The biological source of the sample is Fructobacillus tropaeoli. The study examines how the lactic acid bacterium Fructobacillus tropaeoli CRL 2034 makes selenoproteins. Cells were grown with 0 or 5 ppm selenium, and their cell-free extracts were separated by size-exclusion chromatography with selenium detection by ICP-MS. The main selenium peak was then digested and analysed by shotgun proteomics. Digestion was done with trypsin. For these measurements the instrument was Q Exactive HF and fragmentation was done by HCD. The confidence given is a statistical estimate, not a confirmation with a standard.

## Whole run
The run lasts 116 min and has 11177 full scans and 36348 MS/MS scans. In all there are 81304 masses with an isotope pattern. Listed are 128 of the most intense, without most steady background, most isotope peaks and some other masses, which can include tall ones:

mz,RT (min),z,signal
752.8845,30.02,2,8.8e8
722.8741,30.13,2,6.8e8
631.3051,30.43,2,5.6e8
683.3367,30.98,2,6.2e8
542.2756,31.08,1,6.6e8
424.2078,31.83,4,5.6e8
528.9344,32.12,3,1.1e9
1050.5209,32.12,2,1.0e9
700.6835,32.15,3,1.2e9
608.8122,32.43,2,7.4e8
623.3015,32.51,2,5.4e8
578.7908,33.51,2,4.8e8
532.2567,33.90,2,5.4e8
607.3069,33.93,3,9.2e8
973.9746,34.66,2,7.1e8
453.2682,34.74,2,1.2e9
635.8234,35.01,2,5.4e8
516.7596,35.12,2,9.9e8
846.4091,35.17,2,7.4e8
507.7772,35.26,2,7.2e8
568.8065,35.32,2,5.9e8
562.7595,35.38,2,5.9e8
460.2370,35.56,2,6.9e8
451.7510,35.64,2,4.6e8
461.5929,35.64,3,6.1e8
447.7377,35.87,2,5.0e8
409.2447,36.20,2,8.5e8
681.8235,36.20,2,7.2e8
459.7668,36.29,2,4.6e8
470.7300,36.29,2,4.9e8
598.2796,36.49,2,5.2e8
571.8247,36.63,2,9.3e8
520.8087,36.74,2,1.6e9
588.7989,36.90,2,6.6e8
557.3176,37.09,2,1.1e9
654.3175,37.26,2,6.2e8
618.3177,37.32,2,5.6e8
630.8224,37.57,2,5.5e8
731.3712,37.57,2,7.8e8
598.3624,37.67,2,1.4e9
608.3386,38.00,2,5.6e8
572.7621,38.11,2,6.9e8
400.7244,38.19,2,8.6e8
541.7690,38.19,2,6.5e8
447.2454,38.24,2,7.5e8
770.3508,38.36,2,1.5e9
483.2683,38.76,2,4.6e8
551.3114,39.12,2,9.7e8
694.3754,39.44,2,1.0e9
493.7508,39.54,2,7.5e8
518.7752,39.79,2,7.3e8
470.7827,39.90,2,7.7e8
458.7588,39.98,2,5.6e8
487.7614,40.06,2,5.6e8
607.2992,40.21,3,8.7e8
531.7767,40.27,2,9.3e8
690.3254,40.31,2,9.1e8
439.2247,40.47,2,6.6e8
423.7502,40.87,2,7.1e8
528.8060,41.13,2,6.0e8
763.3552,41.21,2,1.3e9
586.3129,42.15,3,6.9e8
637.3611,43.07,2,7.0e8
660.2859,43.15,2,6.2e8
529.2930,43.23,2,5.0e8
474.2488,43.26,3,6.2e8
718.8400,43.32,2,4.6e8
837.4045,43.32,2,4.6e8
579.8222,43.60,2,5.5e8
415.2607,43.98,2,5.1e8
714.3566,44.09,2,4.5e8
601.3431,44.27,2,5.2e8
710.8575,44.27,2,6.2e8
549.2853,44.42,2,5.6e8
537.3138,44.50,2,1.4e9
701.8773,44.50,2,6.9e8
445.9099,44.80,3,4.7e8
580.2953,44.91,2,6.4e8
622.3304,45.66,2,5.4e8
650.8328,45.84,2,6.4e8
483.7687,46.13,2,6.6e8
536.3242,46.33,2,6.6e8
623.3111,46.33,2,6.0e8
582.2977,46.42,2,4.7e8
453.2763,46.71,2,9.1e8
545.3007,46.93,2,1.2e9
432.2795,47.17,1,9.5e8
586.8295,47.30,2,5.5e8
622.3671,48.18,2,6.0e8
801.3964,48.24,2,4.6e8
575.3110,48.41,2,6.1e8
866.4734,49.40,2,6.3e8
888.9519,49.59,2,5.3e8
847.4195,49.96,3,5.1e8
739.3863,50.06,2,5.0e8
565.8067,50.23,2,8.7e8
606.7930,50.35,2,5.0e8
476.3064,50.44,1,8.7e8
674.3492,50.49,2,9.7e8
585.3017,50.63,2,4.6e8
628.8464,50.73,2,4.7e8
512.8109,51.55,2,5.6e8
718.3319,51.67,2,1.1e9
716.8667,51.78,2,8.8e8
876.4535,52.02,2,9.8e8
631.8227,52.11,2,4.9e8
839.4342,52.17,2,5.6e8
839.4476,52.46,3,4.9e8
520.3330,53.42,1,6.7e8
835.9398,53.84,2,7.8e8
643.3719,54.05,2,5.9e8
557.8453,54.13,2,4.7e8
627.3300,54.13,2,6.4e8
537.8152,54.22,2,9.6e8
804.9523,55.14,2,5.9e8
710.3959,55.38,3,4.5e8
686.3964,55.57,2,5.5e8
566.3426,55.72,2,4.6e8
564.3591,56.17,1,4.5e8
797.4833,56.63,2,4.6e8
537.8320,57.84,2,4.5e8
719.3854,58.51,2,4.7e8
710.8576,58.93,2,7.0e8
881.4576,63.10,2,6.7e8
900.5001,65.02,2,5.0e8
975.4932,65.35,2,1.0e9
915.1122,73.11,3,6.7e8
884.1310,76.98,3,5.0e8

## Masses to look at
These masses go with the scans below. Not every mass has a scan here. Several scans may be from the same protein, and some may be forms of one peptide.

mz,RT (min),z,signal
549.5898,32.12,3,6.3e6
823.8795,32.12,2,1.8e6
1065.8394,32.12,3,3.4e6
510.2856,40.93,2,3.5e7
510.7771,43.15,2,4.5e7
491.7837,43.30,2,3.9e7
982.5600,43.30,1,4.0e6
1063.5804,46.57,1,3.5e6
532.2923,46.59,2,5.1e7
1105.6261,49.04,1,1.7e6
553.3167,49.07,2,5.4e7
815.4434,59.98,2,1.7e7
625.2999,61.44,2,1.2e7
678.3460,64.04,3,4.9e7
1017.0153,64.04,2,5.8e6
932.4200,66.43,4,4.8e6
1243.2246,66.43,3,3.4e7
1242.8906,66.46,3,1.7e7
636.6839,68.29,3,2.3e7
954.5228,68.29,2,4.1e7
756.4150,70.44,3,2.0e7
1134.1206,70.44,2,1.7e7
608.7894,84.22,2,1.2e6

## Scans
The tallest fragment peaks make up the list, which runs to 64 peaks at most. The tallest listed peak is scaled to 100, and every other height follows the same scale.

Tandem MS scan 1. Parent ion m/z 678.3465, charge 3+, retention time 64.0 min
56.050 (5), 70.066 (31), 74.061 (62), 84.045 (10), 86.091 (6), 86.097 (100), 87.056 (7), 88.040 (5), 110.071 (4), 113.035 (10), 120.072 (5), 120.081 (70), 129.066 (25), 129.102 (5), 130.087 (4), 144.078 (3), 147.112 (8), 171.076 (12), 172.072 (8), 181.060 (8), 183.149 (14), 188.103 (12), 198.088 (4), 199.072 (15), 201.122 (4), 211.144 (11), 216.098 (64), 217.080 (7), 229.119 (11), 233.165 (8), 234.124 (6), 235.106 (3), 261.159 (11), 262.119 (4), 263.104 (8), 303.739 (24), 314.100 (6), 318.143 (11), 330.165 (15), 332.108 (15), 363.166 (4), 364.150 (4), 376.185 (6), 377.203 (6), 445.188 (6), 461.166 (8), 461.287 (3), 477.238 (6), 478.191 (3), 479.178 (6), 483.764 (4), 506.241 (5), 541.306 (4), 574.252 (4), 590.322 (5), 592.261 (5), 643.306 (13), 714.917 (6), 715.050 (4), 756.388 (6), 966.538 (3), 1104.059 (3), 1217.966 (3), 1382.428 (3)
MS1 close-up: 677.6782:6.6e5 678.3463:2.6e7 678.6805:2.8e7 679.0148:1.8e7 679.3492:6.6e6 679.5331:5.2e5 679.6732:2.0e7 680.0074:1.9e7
Peak labels: 147.112 y1 | 74.061 y1^2+ | 377.203 y3 | 506.241 y4 | 643.306 y5 | 756.388 y6 | 966.538 y8 | 483.764 y8^2+ | 216.098 b2 | 363.166 b3 | 478.191 b4 | 129.102 y1-18 | 130.087 y1-17 | 198.088 b2-18 | 199.072 b2-17 | 461.166 b4-17 | 188.103 a2 | 183.149 internal LP-28 | 201.122 internal DL-28 | 211.144 internal LP | 217.080 internal DT | 229.119 internal DL | 233.165 internal LF-28 | 234.124 internal NF-28 | 235.106 internal FD-28 | 261.159 internal LF | 262.119 internal NF | 263.104 internal FD | 314.100 internal DTD-18 | 330.165 internal TDL | 332.108 internal DTD | 364.150 internal FDT | 376.185 internal DLF | 461.287 internal PIIH | 477.238 internal TDLF | 479.178 internal FDTD | 70.066 P immonium | 84.045 E-18 immonium | 86.097 L/I immonium | 87.056 N immonium | 88.040 D immonium | 110.071 H immonium | 120.081 F immonium
Proposed peptides:
  TNFDTDLFLPIIHETEK | secure, 99%

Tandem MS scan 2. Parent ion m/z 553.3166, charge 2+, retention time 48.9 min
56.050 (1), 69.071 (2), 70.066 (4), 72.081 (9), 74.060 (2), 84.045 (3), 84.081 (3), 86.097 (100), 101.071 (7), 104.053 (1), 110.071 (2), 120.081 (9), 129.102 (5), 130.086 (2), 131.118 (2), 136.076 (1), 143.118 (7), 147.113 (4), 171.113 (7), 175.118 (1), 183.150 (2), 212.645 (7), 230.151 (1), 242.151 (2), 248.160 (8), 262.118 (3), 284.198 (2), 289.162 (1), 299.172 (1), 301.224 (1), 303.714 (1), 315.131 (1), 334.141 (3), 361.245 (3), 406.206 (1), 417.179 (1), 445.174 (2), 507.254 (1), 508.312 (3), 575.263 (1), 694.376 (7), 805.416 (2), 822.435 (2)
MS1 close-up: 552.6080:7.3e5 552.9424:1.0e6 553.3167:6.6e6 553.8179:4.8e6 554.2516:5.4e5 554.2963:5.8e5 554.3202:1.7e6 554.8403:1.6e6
Peak labels: 147.113 y1 | 248.160 y2 | 361.245 y3 | 508.312 y4 | 694.376 y6 | 822.435 y7 | 171.113 b2 | 284.198 b3 | 129.102 y1-18 | 130.086 y1-17 | 230.151 y2-18 | 143.118 a2 | 242.151 internal IQ | 299.172 internal GIQ | 315.131 internal QGE | 334.141 internal GEF | 74.060 T immonium | 84.045 E-18 immonium | 84.081 K-17 immonium | 86.097 L/I immonium | 101.071 Q immonium | 120.081 F immonium
Proposed peptides:
  LGIQGEFLTK | secure, 99%

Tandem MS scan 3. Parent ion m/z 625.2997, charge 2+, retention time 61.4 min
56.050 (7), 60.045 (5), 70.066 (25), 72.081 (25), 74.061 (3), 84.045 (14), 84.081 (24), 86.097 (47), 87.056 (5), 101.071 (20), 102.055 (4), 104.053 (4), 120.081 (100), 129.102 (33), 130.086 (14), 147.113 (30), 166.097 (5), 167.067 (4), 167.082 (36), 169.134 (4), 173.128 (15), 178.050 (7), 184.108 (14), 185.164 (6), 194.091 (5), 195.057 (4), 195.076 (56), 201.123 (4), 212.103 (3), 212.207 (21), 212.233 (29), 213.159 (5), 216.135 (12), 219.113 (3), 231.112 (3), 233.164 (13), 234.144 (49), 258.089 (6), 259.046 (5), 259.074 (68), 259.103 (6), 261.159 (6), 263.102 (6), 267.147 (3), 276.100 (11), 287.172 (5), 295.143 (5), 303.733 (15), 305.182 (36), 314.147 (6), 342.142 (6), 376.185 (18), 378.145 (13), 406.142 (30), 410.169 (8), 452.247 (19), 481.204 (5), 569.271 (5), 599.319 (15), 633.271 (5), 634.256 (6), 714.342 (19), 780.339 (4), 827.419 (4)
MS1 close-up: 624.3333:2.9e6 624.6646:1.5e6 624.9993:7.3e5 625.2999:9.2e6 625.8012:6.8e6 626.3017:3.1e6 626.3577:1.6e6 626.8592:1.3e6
Peak labels: 147.113 y1 | 234.144 y2 | 305.182 y3 | 452.247 y4 | 599.319 y5 | 714.342 y6 | 827.419 y7 | 276.100 b2 | 129.102 y1-18 | 130.086 y1-17 | 216.135 y2-18 | 287.172 y3-18 | 212.103 b2-64 | 258.089 b2-18 | 259.074 b2-17 | 406.142 b3-17 | 633.271 b5-18 | 634.256 b5-17 | 780.339 b6-18 | 101.071 a1 | 219.113 internal FA | 233.164 internal FL-28 | 261.159 internal FL | 263.102 internal DF | 267.147 internal FF-28 | 295.143 internal FF | 376.185 internal FLD | 410.169 internal DFF | 481.204 internal DFFA | 60.045 S immonium | 84.045 Q-17 immonium | 84.081 K-17 immonium | 86.097 L/I immonium | 104.053 M immonium | 120.081 F immonium
Proposed peptides:
  QM(+15.99)FLDFFASK | secure, 99%

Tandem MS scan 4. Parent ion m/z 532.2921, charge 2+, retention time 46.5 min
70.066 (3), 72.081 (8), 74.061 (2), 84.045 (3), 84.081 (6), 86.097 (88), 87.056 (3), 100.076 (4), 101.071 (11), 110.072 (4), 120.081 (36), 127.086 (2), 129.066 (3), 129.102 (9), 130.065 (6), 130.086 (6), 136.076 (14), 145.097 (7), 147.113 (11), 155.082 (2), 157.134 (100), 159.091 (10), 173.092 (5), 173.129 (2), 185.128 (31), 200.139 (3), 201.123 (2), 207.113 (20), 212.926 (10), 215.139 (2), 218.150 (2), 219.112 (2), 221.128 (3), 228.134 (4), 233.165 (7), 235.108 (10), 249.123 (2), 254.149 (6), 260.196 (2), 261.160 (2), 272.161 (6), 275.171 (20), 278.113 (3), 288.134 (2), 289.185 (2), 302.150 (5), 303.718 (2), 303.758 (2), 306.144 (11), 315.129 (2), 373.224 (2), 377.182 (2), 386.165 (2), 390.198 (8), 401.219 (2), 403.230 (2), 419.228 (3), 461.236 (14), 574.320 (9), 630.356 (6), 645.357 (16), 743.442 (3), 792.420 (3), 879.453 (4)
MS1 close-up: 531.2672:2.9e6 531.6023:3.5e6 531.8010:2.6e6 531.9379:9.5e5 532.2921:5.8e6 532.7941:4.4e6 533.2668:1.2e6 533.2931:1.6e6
Peak labels: 147.113 y1 | 218.150 y2 | 275.171 y3 | 390.198 y4 | 461.236 y5 | 574.320 y6 | 645.357 y7 | 792.420 y8 | 879.453 y9 | 185.128 b2 | 272.161 b3 | 419.228 b4 | 129.102 y1-18 | 130.086 y1-17 | 200.139 y2-18 | 201.123 y2-17 | 254.149 b3-18 | 401.219 b4-18 | 157.134 a2 | 101.071 internal GA-28 | 129.066 internal GA | 207.113 internal SF-28 | 219.112 internal FA | 235.108 internal SF | 288.134 internal SFA-18 | 306.144 internal SFA | 315.129 internal ADGA | 84.081 K-17 immonium | 86.097 L/I immonium | 120.081 F immonium
Proposed peptides:
  AISFAIADGAK | secure, 99%

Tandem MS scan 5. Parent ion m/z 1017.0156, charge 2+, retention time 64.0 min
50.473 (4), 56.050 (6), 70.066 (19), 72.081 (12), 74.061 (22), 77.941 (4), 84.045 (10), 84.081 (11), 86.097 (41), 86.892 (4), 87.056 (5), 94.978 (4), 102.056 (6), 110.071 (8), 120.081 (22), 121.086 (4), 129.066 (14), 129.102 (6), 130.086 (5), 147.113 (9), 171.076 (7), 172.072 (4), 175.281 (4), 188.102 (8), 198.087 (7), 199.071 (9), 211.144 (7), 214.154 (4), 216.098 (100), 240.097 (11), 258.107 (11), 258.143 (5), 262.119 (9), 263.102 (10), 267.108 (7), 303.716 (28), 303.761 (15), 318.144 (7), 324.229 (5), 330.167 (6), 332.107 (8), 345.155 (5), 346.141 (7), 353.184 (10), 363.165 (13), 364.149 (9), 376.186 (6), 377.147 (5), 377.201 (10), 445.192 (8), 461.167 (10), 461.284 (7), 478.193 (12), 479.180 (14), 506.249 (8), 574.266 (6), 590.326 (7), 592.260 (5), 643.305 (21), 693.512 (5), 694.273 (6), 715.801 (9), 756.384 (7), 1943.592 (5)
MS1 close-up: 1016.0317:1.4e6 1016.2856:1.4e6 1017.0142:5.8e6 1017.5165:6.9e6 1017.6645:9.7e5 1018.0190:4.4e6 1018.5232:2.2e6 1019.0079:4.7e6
Same neutral mass as scan 1, in a different charge state and at about the same time. Recurring here: scan 1's b2, b3, b4, y1, y3, y4, y5 and y6.
Peak labels: 147.113 y1 | 377.201 y3 | 506.249 y4 | 643.305 y5 | 756.384 y6 | 216.098 b2 | 363.165 b3 | 478.193 b4 | 694.273 b6 | 129.102 y1-18 | 130.086 y1-17 | 258.143 y2-18 | 198.087 b2-18 | 199.071 b2-17 | 345.155 b3-18 | 346.141 b3-17 | 461.167 b4-17 | 74.061 a1 | 188.102 a2 | 211.144 internal LP | 262.119 internal NF | 263.102 internal FD | 267.108 internal HE | 324.229 internal LPI | 330.167 internal TDL | 332.107 internal DTD | 364.149 internal FDT | 376.186 internal DLF | 377.147 internal NFD | 445.192 internal DTDL | 461.284 internal PIIH | 479.180 internal FDTD | 590.326 internal PIIHE | 70.066 P immonium | 84.045 E-18 immonium | 84.081 K-17 immonium | 86.097 L/I immonium | 87.056 N immonium | 102.056 E immonium | 110.071 H immonium | 120.081 F immonium | 121.086 F immonium M+1
Proposed peptides:
  TNFDTDLFLPIIHETEK | secure, 99%

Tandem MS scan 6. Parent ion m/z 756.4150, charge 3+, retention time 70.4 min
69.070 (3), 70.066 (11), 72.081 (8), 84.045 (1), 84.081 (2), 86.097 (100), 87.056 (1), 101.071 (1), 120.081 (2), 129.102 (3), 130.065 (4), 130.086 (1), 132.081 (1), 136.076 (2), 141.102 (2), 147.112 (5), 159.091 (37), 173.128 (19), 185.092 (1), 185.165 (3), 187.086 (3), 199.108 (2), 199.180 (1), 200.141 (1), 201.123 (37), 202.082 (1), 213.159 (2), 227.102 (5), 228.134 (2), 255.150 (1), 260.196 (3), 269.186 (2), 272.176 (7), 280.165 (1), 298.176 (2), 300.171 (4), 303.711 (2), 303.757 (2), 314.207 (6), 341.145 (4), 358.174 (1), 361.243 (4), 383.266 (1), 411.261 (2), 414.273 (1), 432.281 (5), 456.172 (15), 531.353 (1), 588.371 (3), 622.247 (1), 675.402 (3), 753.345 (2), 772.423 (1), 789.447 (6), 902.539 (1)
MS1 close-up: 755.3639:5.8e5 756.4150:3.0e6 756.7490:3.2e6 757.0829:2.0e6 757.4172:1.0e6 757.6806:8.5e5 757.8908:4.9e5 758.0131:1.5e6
Peak labels: 147.112 y1 | 260.196 y2 | 361.243 y3 | 432.281 y4 | 531.353 y5 | 588.371 y6 | 675.402 y7 | 789.447 y8 | 902.539 y9 | 201.123 b2 | 314.207 b3 | 411.261 b4 | 129.102 y1-18 | 130.086 y1-17 | 414.273 y4-18 | 772.423 y8-17 | 173.128 a2 | 383.266 a4 | 185.092 internal PS | 199.108 internal PE-28 | 200.141 internal IN-28 | 202.082 internal NS | 227.102 internal PE | 228.134 internal IN | 272.176 internal LW-28 | 280.165 internal PSL-18 | 298.176 internal PSL | 300.171 internal LW | 341.145 internal PEN | 358.174 internal NSGV | 456.172 internal PEND | 70.066 P immonium | 72.081 V immonium | 84.045 E-18 immonium | 84.081 K-17 immonium | 86.097 L/I immonium | 87.056 N immonium | 159.091 W immonium
Proposed peptides:
  SLIPENDPSLLWINSGVATLK | secure, 99%

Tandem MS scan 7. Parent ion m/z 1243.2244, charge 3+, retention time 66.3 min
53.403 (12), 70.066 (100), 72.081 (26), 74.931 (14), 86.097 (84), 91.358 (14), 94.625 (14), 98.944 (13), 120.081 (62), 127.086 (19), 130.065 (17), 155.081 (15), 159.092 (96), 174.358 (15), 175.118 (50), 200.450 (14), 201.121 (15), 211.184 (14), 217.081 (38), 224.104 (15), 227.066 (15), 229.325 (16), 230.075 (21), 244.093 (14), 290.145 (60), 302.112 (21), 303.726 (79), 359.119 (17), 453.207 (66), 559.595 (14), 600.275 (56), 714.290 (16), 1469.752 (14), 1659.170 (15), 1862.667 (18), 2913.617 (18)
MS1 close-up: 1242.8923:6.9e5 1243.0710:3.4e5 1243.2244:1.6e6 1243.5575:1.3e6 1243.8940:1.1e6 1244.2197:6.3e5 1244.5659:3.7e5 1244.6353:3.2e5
Peak labels: 175.118 y1 | 290.145 y2 | 453.207 y3 | 600.275 y4 | 217.081 b2 | 127.086 internal GP-28 | 155.081 internal GP | 230.075 internal DN | 244.093 internal GEG | 302.112 internal WD | 359.119 internal EDN | 70.066 P immonium | 72.081 V immonium | 86.097 L/I immonium | 120.081 F immonium | 159.092 W immonium
Proposed peptides:
  TDLPAGHVYEVEDNFWDIGEGPSGPDSEIFYDR at M+1 | uncertain, 60%

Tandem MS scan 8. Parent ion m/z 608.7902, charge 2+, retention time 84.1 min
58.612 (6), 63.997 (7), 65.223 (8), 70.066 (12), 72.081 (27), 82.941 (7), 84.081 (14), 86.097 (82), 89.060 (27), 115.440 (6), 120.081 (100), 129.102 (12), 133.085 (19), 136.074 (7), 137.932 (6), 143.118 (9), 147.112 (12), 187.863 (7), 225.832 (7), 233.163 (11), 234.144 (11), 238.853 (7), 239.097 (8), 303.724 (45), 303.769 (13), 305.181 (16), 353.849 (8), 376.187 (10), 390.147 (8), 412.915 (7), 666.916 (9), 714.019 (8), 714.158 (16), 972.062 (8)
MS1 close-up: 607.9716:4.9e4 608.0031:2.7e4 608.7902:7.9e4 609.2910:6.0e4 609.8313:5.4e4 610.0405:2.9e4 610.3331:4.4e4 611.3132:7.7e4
Compared with scan 3, this peptide measures about 33.02 Da lighter. Recurring here: scan 3's y1, y2 and y3.
Peak labels: 147.112 y1 | 234.144 y2 | 305.181 y3 | 390.147 b3 | 129.102 y1-18 | 376.187 internal FLD | 84.081 K-17 immonium | 86.097 L/I immonium | 120.081 F immonium
Proposed peptides:
  (-17.03)-QMFLDFFASK | probable, 90%

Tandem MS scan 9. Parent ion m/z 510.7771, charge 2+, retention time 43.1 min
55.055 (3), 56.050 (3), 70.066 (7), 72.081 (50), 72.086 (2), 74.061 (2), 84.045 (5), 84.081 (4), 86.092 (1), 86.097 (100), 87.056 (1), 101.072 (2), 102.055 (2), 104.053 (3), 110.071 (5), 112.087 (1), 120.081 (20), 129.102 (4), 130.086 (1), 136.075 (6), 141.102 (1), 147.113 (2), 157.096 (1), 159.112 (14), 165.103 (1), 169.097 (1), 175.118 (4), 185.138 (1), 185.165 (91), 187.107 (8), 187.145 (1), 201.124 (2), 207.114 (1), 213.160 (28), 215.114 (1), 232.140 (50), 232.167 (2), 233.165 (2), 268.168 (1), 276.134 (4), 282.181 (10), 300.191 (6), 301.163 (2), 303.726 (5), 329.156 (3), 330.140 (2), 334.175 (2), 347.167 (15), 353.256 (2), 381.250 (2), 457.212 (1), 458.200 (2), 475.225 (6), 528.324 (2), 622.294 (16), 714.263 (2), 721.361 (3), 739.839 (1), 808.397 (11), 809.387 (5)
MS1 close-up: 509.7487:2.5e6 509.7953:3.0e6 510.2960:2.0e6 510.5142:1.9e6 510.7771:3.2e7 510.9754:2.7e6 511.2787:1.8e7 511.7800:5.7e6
Peak labels: 175.118 y1 | 232.140 y2 | 347.167 y3 | 475.225 y4 | 622.294 y5 | 721.361 y6 | 808.397 y7 | 213.160 b2 | 300.191 b3 | 215.114 y2-17 | 329.156 y3-18 | 330.140 y3-17 | 457.212 y4-18 | 458.200 y4-17 | 282.181 b3-18 | 381.250 b4-18 | 185.165 a2 | 159.112 internal VS-28 | 169.097 internal VS-18 | 187.107 internal VS | 276.134 internal FQ | 334.175 internal SVF | 72.081 V immonium | 84.045 Q-17 immonium | 86.097 L/I immonium | 101.072 Q immonium | 112.087 R-17 immonium | 120.081 F immonium
Proposed peptides:
  LVSVFQN(+0.98)GR | secure, 99%

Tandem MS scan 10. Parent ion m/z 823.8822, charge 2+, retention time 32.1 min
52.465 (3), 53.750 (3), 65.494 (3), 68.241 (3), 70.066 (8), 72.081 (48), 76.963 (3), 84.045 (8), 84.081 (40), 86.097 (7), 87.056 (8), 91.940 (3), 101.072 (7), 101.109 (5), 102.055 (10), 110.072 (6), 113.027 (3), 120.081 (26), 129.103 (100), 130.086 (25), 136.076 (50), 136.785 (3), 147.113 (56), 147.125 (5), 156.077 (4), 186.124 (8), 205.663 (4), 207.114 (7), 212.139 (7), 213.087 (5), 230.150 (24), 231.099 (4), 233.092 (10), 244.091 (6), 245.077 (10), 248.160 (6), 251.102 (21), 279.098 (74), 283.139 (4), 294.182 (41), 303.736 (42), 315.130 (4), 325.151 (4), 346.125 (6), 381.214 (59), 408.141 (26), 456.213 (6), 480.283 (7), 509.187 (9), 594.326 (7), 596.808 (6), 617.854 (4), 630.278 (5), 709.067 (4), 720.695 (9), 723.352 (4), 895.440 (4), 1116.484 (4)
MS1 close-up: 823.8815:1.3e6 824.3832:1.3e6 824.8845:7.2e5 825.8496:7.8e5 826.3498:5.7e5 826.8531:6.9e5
Peak labels: 147.113 y1 | 294.182 y2 | 381.214 y3 | 480.283 y4 | 594.326 y5 | 279.098 b2 | 408.141 b3 | 509.187 b4 | 129.103 y1-18 | 130.086 y1-17 | 251.102 a2 | 212.139 internal TK-18 | 213.087 internal ET-18 | 230.150 internal TK | 231.099 internal ET | 245.077 internal DE | 315.130 internal AEN | 346.125 internal DET | 72.081 V immonium | 84.045 E-18 immonium | 84.081 K-17 immonium | 87.056 N immonium | 101.109 K immonium | 102.055 E immonium | 120.081 F immonium | 136.076 Y immonium
Proposed peptides:
  YDETKDTAENVSFK | secure, 99%

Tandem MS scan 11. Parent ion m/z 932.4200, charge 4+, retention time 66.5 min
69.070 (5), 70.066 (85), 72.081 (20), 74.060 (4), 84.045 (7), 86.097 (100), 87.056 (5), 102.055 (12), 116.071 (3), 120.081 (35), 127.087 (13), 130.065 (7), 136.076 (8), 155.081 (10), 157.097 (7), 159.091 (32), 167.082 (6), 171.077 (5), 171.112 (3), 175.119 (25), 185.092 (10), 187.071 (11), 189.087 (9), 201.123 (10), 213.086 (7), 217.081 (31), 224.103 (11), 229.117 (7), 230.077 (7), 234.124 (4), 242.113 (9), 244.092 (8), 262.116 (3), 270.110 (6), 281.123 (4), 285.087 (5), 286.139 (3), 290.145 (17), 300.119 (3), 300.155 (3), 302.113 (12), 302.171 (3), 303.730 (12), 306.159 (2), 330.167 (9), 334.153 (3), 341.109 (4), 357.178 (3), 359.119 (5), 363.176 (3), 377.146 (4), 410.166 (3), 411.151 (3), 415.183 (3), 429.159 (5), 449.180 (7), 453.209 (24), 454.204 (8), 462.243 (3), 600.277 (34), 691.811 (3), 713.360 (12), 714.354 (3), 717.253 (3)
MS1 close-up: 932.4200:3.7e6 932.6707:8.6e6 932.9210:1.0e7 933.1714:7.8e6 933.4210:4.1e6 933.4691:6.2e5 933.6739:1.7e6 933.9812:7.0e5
Peak labels: 175.119 y1 | 290.145 y2 | 453.209 y3 | 600.277 y4 | 713.360 y5 | 691.811 y12^2+ | 217.081 b2 | 330.167 b3 | 74.060 a1 | 189.087 a2 | 302.171 a3 | 127.087 internal GP-28 | 155.081 internal GP | 157.097 internal PS-28 | 167.082 internal PS-18 | 171.112 internal IG | 185.092 internal PS | 187.071 internal GE | 201.123 internal DL-28 | 213.086 internal PD | 224.103 internal GPS-18 | 229.117 internal DL | 230.077 internal DN | 234.124 internal NF-28 | 242.113 internal GPS | 244.092 internal GEG | 262.116 internal NF | 270.110 internal GPD | 286.139 internal DIG | 300.119 internal PDS | 300.155 internal IGE | 302.113 internal WD | 306.159 internal FW-28 | 334.153 internal FW | 341.109 internal EDN-18 | 357.178 internal IGEG | 359.119 internal EDN | 363.176 internal PAGH | 377.146 internal DNF | 415.183 internal DIGE | 429.159 internal PDSE | 449.180 internal FWD | 462.243 internal PAGHV | 70.066 P immonium | 72.081 V immonium | 84.045 E-18 immonium | 86.097 L/I immonium | 87.056 N immonium | 102.055 E immonium | 120.081 F immonium | 136.076 Y immonium | 159.091 W immonium
Proposed peptides:
  TDLPAGHVYEVEDNFWDIGEGPSGPDSEIFYDR | probable, 90%

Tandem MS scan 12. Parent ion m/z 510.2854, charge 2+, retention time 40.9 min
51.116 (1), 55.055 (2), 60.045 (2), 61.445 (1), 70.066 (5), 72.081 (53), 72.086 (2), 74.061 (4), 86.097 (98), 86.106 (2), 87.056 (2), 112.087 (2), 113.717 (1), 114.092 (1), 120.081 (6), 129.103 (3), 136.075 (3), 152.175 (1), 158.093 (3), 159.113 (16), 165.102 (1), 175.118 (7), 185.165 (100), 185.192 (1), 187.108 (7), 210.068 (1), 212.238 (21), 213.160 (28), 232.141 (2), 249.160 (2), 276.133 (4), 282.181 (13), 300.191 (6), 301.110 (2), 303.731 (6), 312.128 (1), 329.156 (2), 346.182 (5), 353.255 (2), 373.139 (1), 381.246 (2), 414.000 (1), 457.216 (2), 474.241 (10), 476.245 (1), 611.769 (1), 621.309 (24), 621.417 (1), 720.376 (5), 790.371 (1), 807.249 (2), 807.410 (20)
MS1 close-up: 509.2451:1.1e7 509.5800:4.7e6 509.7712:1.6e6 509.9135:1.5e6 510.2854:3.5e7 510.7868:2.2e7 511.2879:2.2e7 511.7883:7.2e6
Relative to scan 9, the neutral mass is about 0.98 Da lighter. The peaks in common include scan 9's b2, b3, y1 and y2. Moved by the same mass: that scan's y3 to 346.182, y4 to 474.241, y5 to 621.309, y6 to 720.376, y7 to 807.410.
Peak labels: 175.118 y1 | 232.141 y2 | 346.182 y3 | 474.241 y4 | 621.309 y5 | 720.376 y6 | 807.410 y7 | 213.160 b2 | 300.191 b3 | 158.093 y1-17 | 329.156 y3-17 | 457.216 y4-17 | 282.181 b3-18 | 381.246 b4-18 | 185.165 a2 | 159.113 internal VS-28 | 187.108 internal VS | 276.133 internal FQ | 60.045 S immonium | 72.081 V immonium | 86.097 L/I immonium | 87.056 N immonium | 112.087 R-17 immonium | 120.081 F immonium
Proposed peptides:
  LVSVFQNGR | secure, 99%

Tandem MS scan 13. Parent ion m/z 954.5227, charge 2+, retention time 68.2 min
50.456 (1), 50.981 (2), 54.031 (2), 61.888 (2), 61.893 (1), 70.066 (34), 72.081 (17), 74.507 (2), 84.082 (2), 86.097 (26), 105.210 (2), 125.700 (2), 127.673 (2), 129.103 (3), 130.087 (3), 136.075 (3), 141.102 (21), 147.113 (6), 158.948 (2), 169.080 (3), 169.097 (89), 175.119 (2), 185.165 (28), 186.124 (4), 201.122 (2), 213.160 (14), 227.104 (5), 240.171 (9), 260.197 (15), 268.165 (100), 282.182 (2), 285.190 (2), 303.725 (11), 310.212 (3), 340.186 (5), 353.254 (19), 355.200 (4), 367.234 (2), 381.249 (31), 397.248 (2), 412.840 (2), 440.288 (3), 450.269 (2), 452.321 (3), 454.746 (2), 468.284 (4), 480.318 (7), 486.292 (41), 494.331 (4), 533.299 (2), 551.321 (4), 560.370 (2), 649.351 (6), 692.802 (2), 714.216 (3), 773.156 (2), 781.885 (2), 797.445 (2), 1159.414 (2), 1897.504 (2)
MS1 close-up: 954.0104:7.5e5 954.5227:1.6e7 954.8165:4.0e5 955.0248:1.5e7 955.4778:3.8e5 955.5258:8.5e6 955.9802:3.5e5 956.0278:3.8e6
Peak labels: 147.113 y1 | 260.197 y2 | 486.292 y4 | 649.351 y5 | 213.160 b2 | 310.212 b3 | 381.249 b4 | 480.318 b5 | 129.103 y1-18 | 130.087 y1-17 | 468.284 y4-18 | 185.165 a2 | 353.254 a4 | 452.321 a5 | 141.102 internal PA-28 | 169.097 internal PA | 201.122 internal IS | 227.104 internal PE | 268.165 internal VPA | 340.186 internal PEL | 367.234 internal VPAV | 70.066 P immonium | 72.081 V immonium | 84.082 K-17 immonium | 86.097 L/I immonium | 136.075 Y immonium
Proposed peptides:
  LVPAVISTLDSYYPELK | secure, 99%

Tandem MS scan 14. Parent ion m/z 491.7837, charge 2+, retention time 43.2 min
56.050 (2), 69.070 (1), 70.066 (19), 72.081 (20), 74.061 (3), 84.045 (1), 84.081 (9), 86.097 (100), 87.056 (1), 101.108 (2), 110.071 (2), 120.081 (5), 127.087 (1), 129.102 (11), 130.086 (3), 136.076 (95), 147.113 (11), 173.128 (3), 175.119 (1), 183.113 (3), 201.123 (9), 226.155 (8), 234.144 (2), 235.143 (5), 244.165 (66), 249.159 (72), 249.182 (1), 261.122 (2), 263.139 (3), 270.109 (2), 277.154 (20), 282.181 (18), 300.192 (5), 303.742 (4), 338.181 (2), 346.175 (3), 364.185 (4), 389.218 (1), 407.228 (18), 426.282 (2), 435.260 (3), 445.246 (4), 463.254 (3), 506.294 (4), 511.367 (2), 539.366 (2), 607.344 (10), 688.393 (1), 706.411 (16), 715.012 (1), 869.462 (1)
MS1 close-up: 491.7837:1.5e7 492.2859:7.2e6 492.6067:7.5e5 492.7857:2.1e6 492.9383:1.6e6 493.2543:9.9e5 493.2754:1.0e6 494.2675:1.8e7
Peak labels: 147.113 y1 | 244.165 y2 | 407.228 y3 | 506.294 y4 | 607.344 y5 | 706.411 y6 | 277.154 b2 | 129.102 y1-18 | 130.086 y1-17 | 226.155 y2-18 | 389.218 y3-18 | 249.159 a2 | 173.128 internal VT-28 | 183.113 internal VT-18 | 201.123 internal VT | 235.143 internal YV-28 | 261.122 internal YP | 263.139 internal YV | 282.181 internal VTV-18 | 300.192 internal VTV | 346.175 internal YVT-18 | 364.185 internal YVT | 463.254 internal YVTV | 70.066 P immonium | 72.081 V immonium | 74.061 T immonium | 84.081 K-17 immonium | 86.097 L/I immonium | 101.108 K immonium | 136.076 Y immonium
Proposed peptides:
  LYVTVYPK | secure, 99%

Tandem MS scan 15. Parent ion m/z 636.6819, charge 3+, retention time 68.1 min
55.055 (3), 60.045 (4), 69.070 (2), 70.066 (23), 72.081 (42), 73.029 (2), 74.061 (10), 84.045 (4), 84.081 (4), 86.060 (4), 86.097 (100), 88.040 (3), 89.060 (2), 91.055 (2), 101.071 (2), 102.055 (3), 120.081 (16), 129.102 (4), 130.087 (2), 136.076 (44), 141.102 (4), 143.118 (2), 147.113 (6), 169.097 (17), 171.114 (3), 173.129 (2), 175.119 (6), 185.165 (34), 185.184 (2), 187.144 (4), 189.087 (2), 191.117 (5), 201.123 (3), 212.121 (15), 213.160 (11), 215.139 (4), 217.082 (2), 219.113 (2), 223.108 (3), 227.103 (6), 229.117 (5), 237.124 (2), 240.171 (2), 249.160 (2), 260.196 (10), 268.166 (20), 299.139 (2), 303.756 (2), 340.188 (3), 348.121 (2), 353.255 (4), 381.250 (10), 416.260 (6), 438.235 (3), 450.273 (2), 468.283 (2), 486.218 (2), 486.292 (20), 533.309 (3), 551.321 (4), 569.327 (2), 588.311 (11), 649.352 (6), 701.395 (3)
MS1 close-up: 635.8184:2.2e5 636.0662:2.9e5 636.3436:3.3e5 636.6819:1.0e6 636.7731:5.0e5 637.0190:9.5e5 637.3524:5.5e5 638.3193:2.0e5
Same neutral mass as scan 13, in a different charge state and at about the same time. Shared peaks include scan 13's b2, b4, y1, y2, y4 and y5.
Peak labels: 147.113 y1 | 74.061 y1^2+ | 260.196 y2 | 486.292 y4 | 649.352 y5 | 213.160 b2 | 381.250 b4 | 129.102 y1-18 | 130.087 y1-17 | 468.283 y4-18 | 185.165 a2 | 353.255 a4 | 141.102 internal PA-28 | 143.118 internal AV-28 | 169.097 internal PA | 171.114 internal AV | 173.129 internal IS-28 | 187.144 internal TL-28 | 189.087 internal ST | 201.123 internal IS | 215.139 internal TL | 227.103 internal PE | 229.117 internal LD | 268.166 internal VPA | 340.188 internal PEL | 569.327 internal PAVIST | 60.045 S immonium | 70.066 P immonium | 72.081 V immonium | 84.045 E-18 immonium | 84.081 K-17 immonium | 86.097 L/I immonium | 88.040 D immonium | 102.055 E immonium | 136.076 Y immonium
Proposed peptides:
  LVPAVISTLDSYYPELK | probable, 90%

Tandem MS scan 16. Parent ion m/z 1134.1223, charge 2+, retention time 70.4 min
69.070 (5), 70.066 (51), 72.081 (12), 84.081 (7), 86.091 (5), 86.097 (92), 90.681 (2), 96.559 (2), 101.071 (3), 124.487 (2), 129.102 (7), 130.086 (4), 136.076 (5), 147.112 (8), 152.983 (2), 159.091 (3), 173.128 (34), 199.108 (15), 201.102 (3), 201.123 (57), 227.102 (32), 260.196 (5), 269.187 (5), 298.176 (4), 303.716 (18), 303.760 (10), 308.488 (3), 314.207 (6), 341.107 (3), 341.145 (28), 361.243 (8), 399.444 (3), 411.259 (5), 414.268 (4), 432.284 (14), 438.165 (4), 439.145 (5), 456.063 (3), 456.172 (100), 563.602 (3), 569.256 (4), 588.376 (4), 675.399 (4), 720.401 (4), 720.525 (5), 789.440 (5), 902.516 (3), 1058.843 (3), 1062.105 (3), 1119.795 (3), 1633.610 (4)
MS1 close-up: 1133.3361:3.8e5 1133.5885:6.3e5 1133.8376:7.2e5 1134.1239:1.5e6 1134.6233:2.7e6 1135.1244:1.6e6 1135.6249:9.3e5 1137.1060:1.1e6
The same neutral mass as scan 6, at another charge and at about the same time. Recurring here: that scan's b4, y1, y2, y3, y4, y6, y7 and y8.
Peak labels: 147.112 y1 | 260.196 y2 | 361.243 y3 | 432.284 y4 | 588.376 y6 | 675.399 y7 | 789.440 y8 | 902.516 y9 | 201.123 b2 | 314.207 b3 | 411.259 b4 | 129.102 y1-18 | 130.086 y1-17 | 414.268 y4-18 | 173.128 a2 | 199.108 internal PE-28 | 227.102 internal PE | 298.176 internal PSL | 341.145 internal PEN | 456.172 internal PEND | 70.066 P immonium | 72.081 V immonium | 84.081 K-17 immonium | 86.097 L/I immonium | 159.091 W immonium
Proposed peptides:
  SLIPENDPSLLWINSGVATLK | secure, 99%

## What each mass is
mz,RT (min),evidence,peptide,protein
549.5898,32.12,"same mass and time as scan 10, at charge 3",YDETKDTAENVSFK,alaS
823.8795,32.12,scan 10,YDETKDTAENVSFK,alaS
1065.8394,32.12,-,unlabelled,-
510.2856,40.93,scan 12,LVSVFQNGR,alaS
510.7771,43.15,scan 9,LVSVFQN(+0.98)GR,alaS
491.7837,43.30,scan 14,LYVTVYPK,alaS
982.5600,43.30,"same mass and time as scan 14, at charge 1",LYVTVYPK,alaS
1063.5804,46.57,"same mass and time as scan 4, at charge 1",AISFAIADGAK,alaS
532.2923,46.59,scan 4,AISFAIADGAK,alaS
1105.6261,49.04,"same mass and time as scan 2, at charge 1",LGIQGEFLTK,alaS
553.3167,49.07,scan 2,LGIQGEFLTK,alaS
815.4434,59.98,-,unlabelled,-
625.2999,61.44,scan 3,QM(+15.99)FLDFFASK,alaS
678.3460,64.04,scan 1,TNFDTDLFLPIIHETEK,alaS
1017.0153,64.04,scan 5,TNFDTDLFLPIIHETEK,alaS
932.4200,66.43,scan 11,TDLPAGHVYEVEDNFWDIGEGPSGPDSEIFYDR,alaS
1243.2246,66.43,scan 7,TDLPAGHVYEVEDNFWDIGEGPSGPDSEIFYDR at M+1 (uncertain),"alaS, if the peptide is right"
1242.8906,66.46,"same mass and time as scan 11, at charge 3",TDLPAGHVYEVEDNFWDIGEGPSGPDSEIFYDR,alaS
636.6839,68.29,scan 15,LVPAVISTLDSYYPELK,alaS
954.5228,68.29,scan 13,LVPAVISTLDSYYPELK,alaS
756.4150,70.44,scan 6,SLIPENDPSLLWINSGVATLK,alaS
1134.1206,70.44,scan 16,SLIPENDPSLLWINSGVATLK,alaS
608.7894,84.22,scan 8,(-17.03)-QMFLDFFASK,alaS

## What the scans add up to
- Scans 1, 2, 3, 4, 5, 6, 8, 9, 10, 11, 12, 13, 14, 15 and 16: 10 peptides of Alanine--tRNA ligase (alaS, A0ABM9MYZ5). These scans cover residues 11-20, 29-49, 125-132, 144-176, 239-264, 271-284, 292-302 and 326-352 of its 893 residues. Scan 7 may belong here too.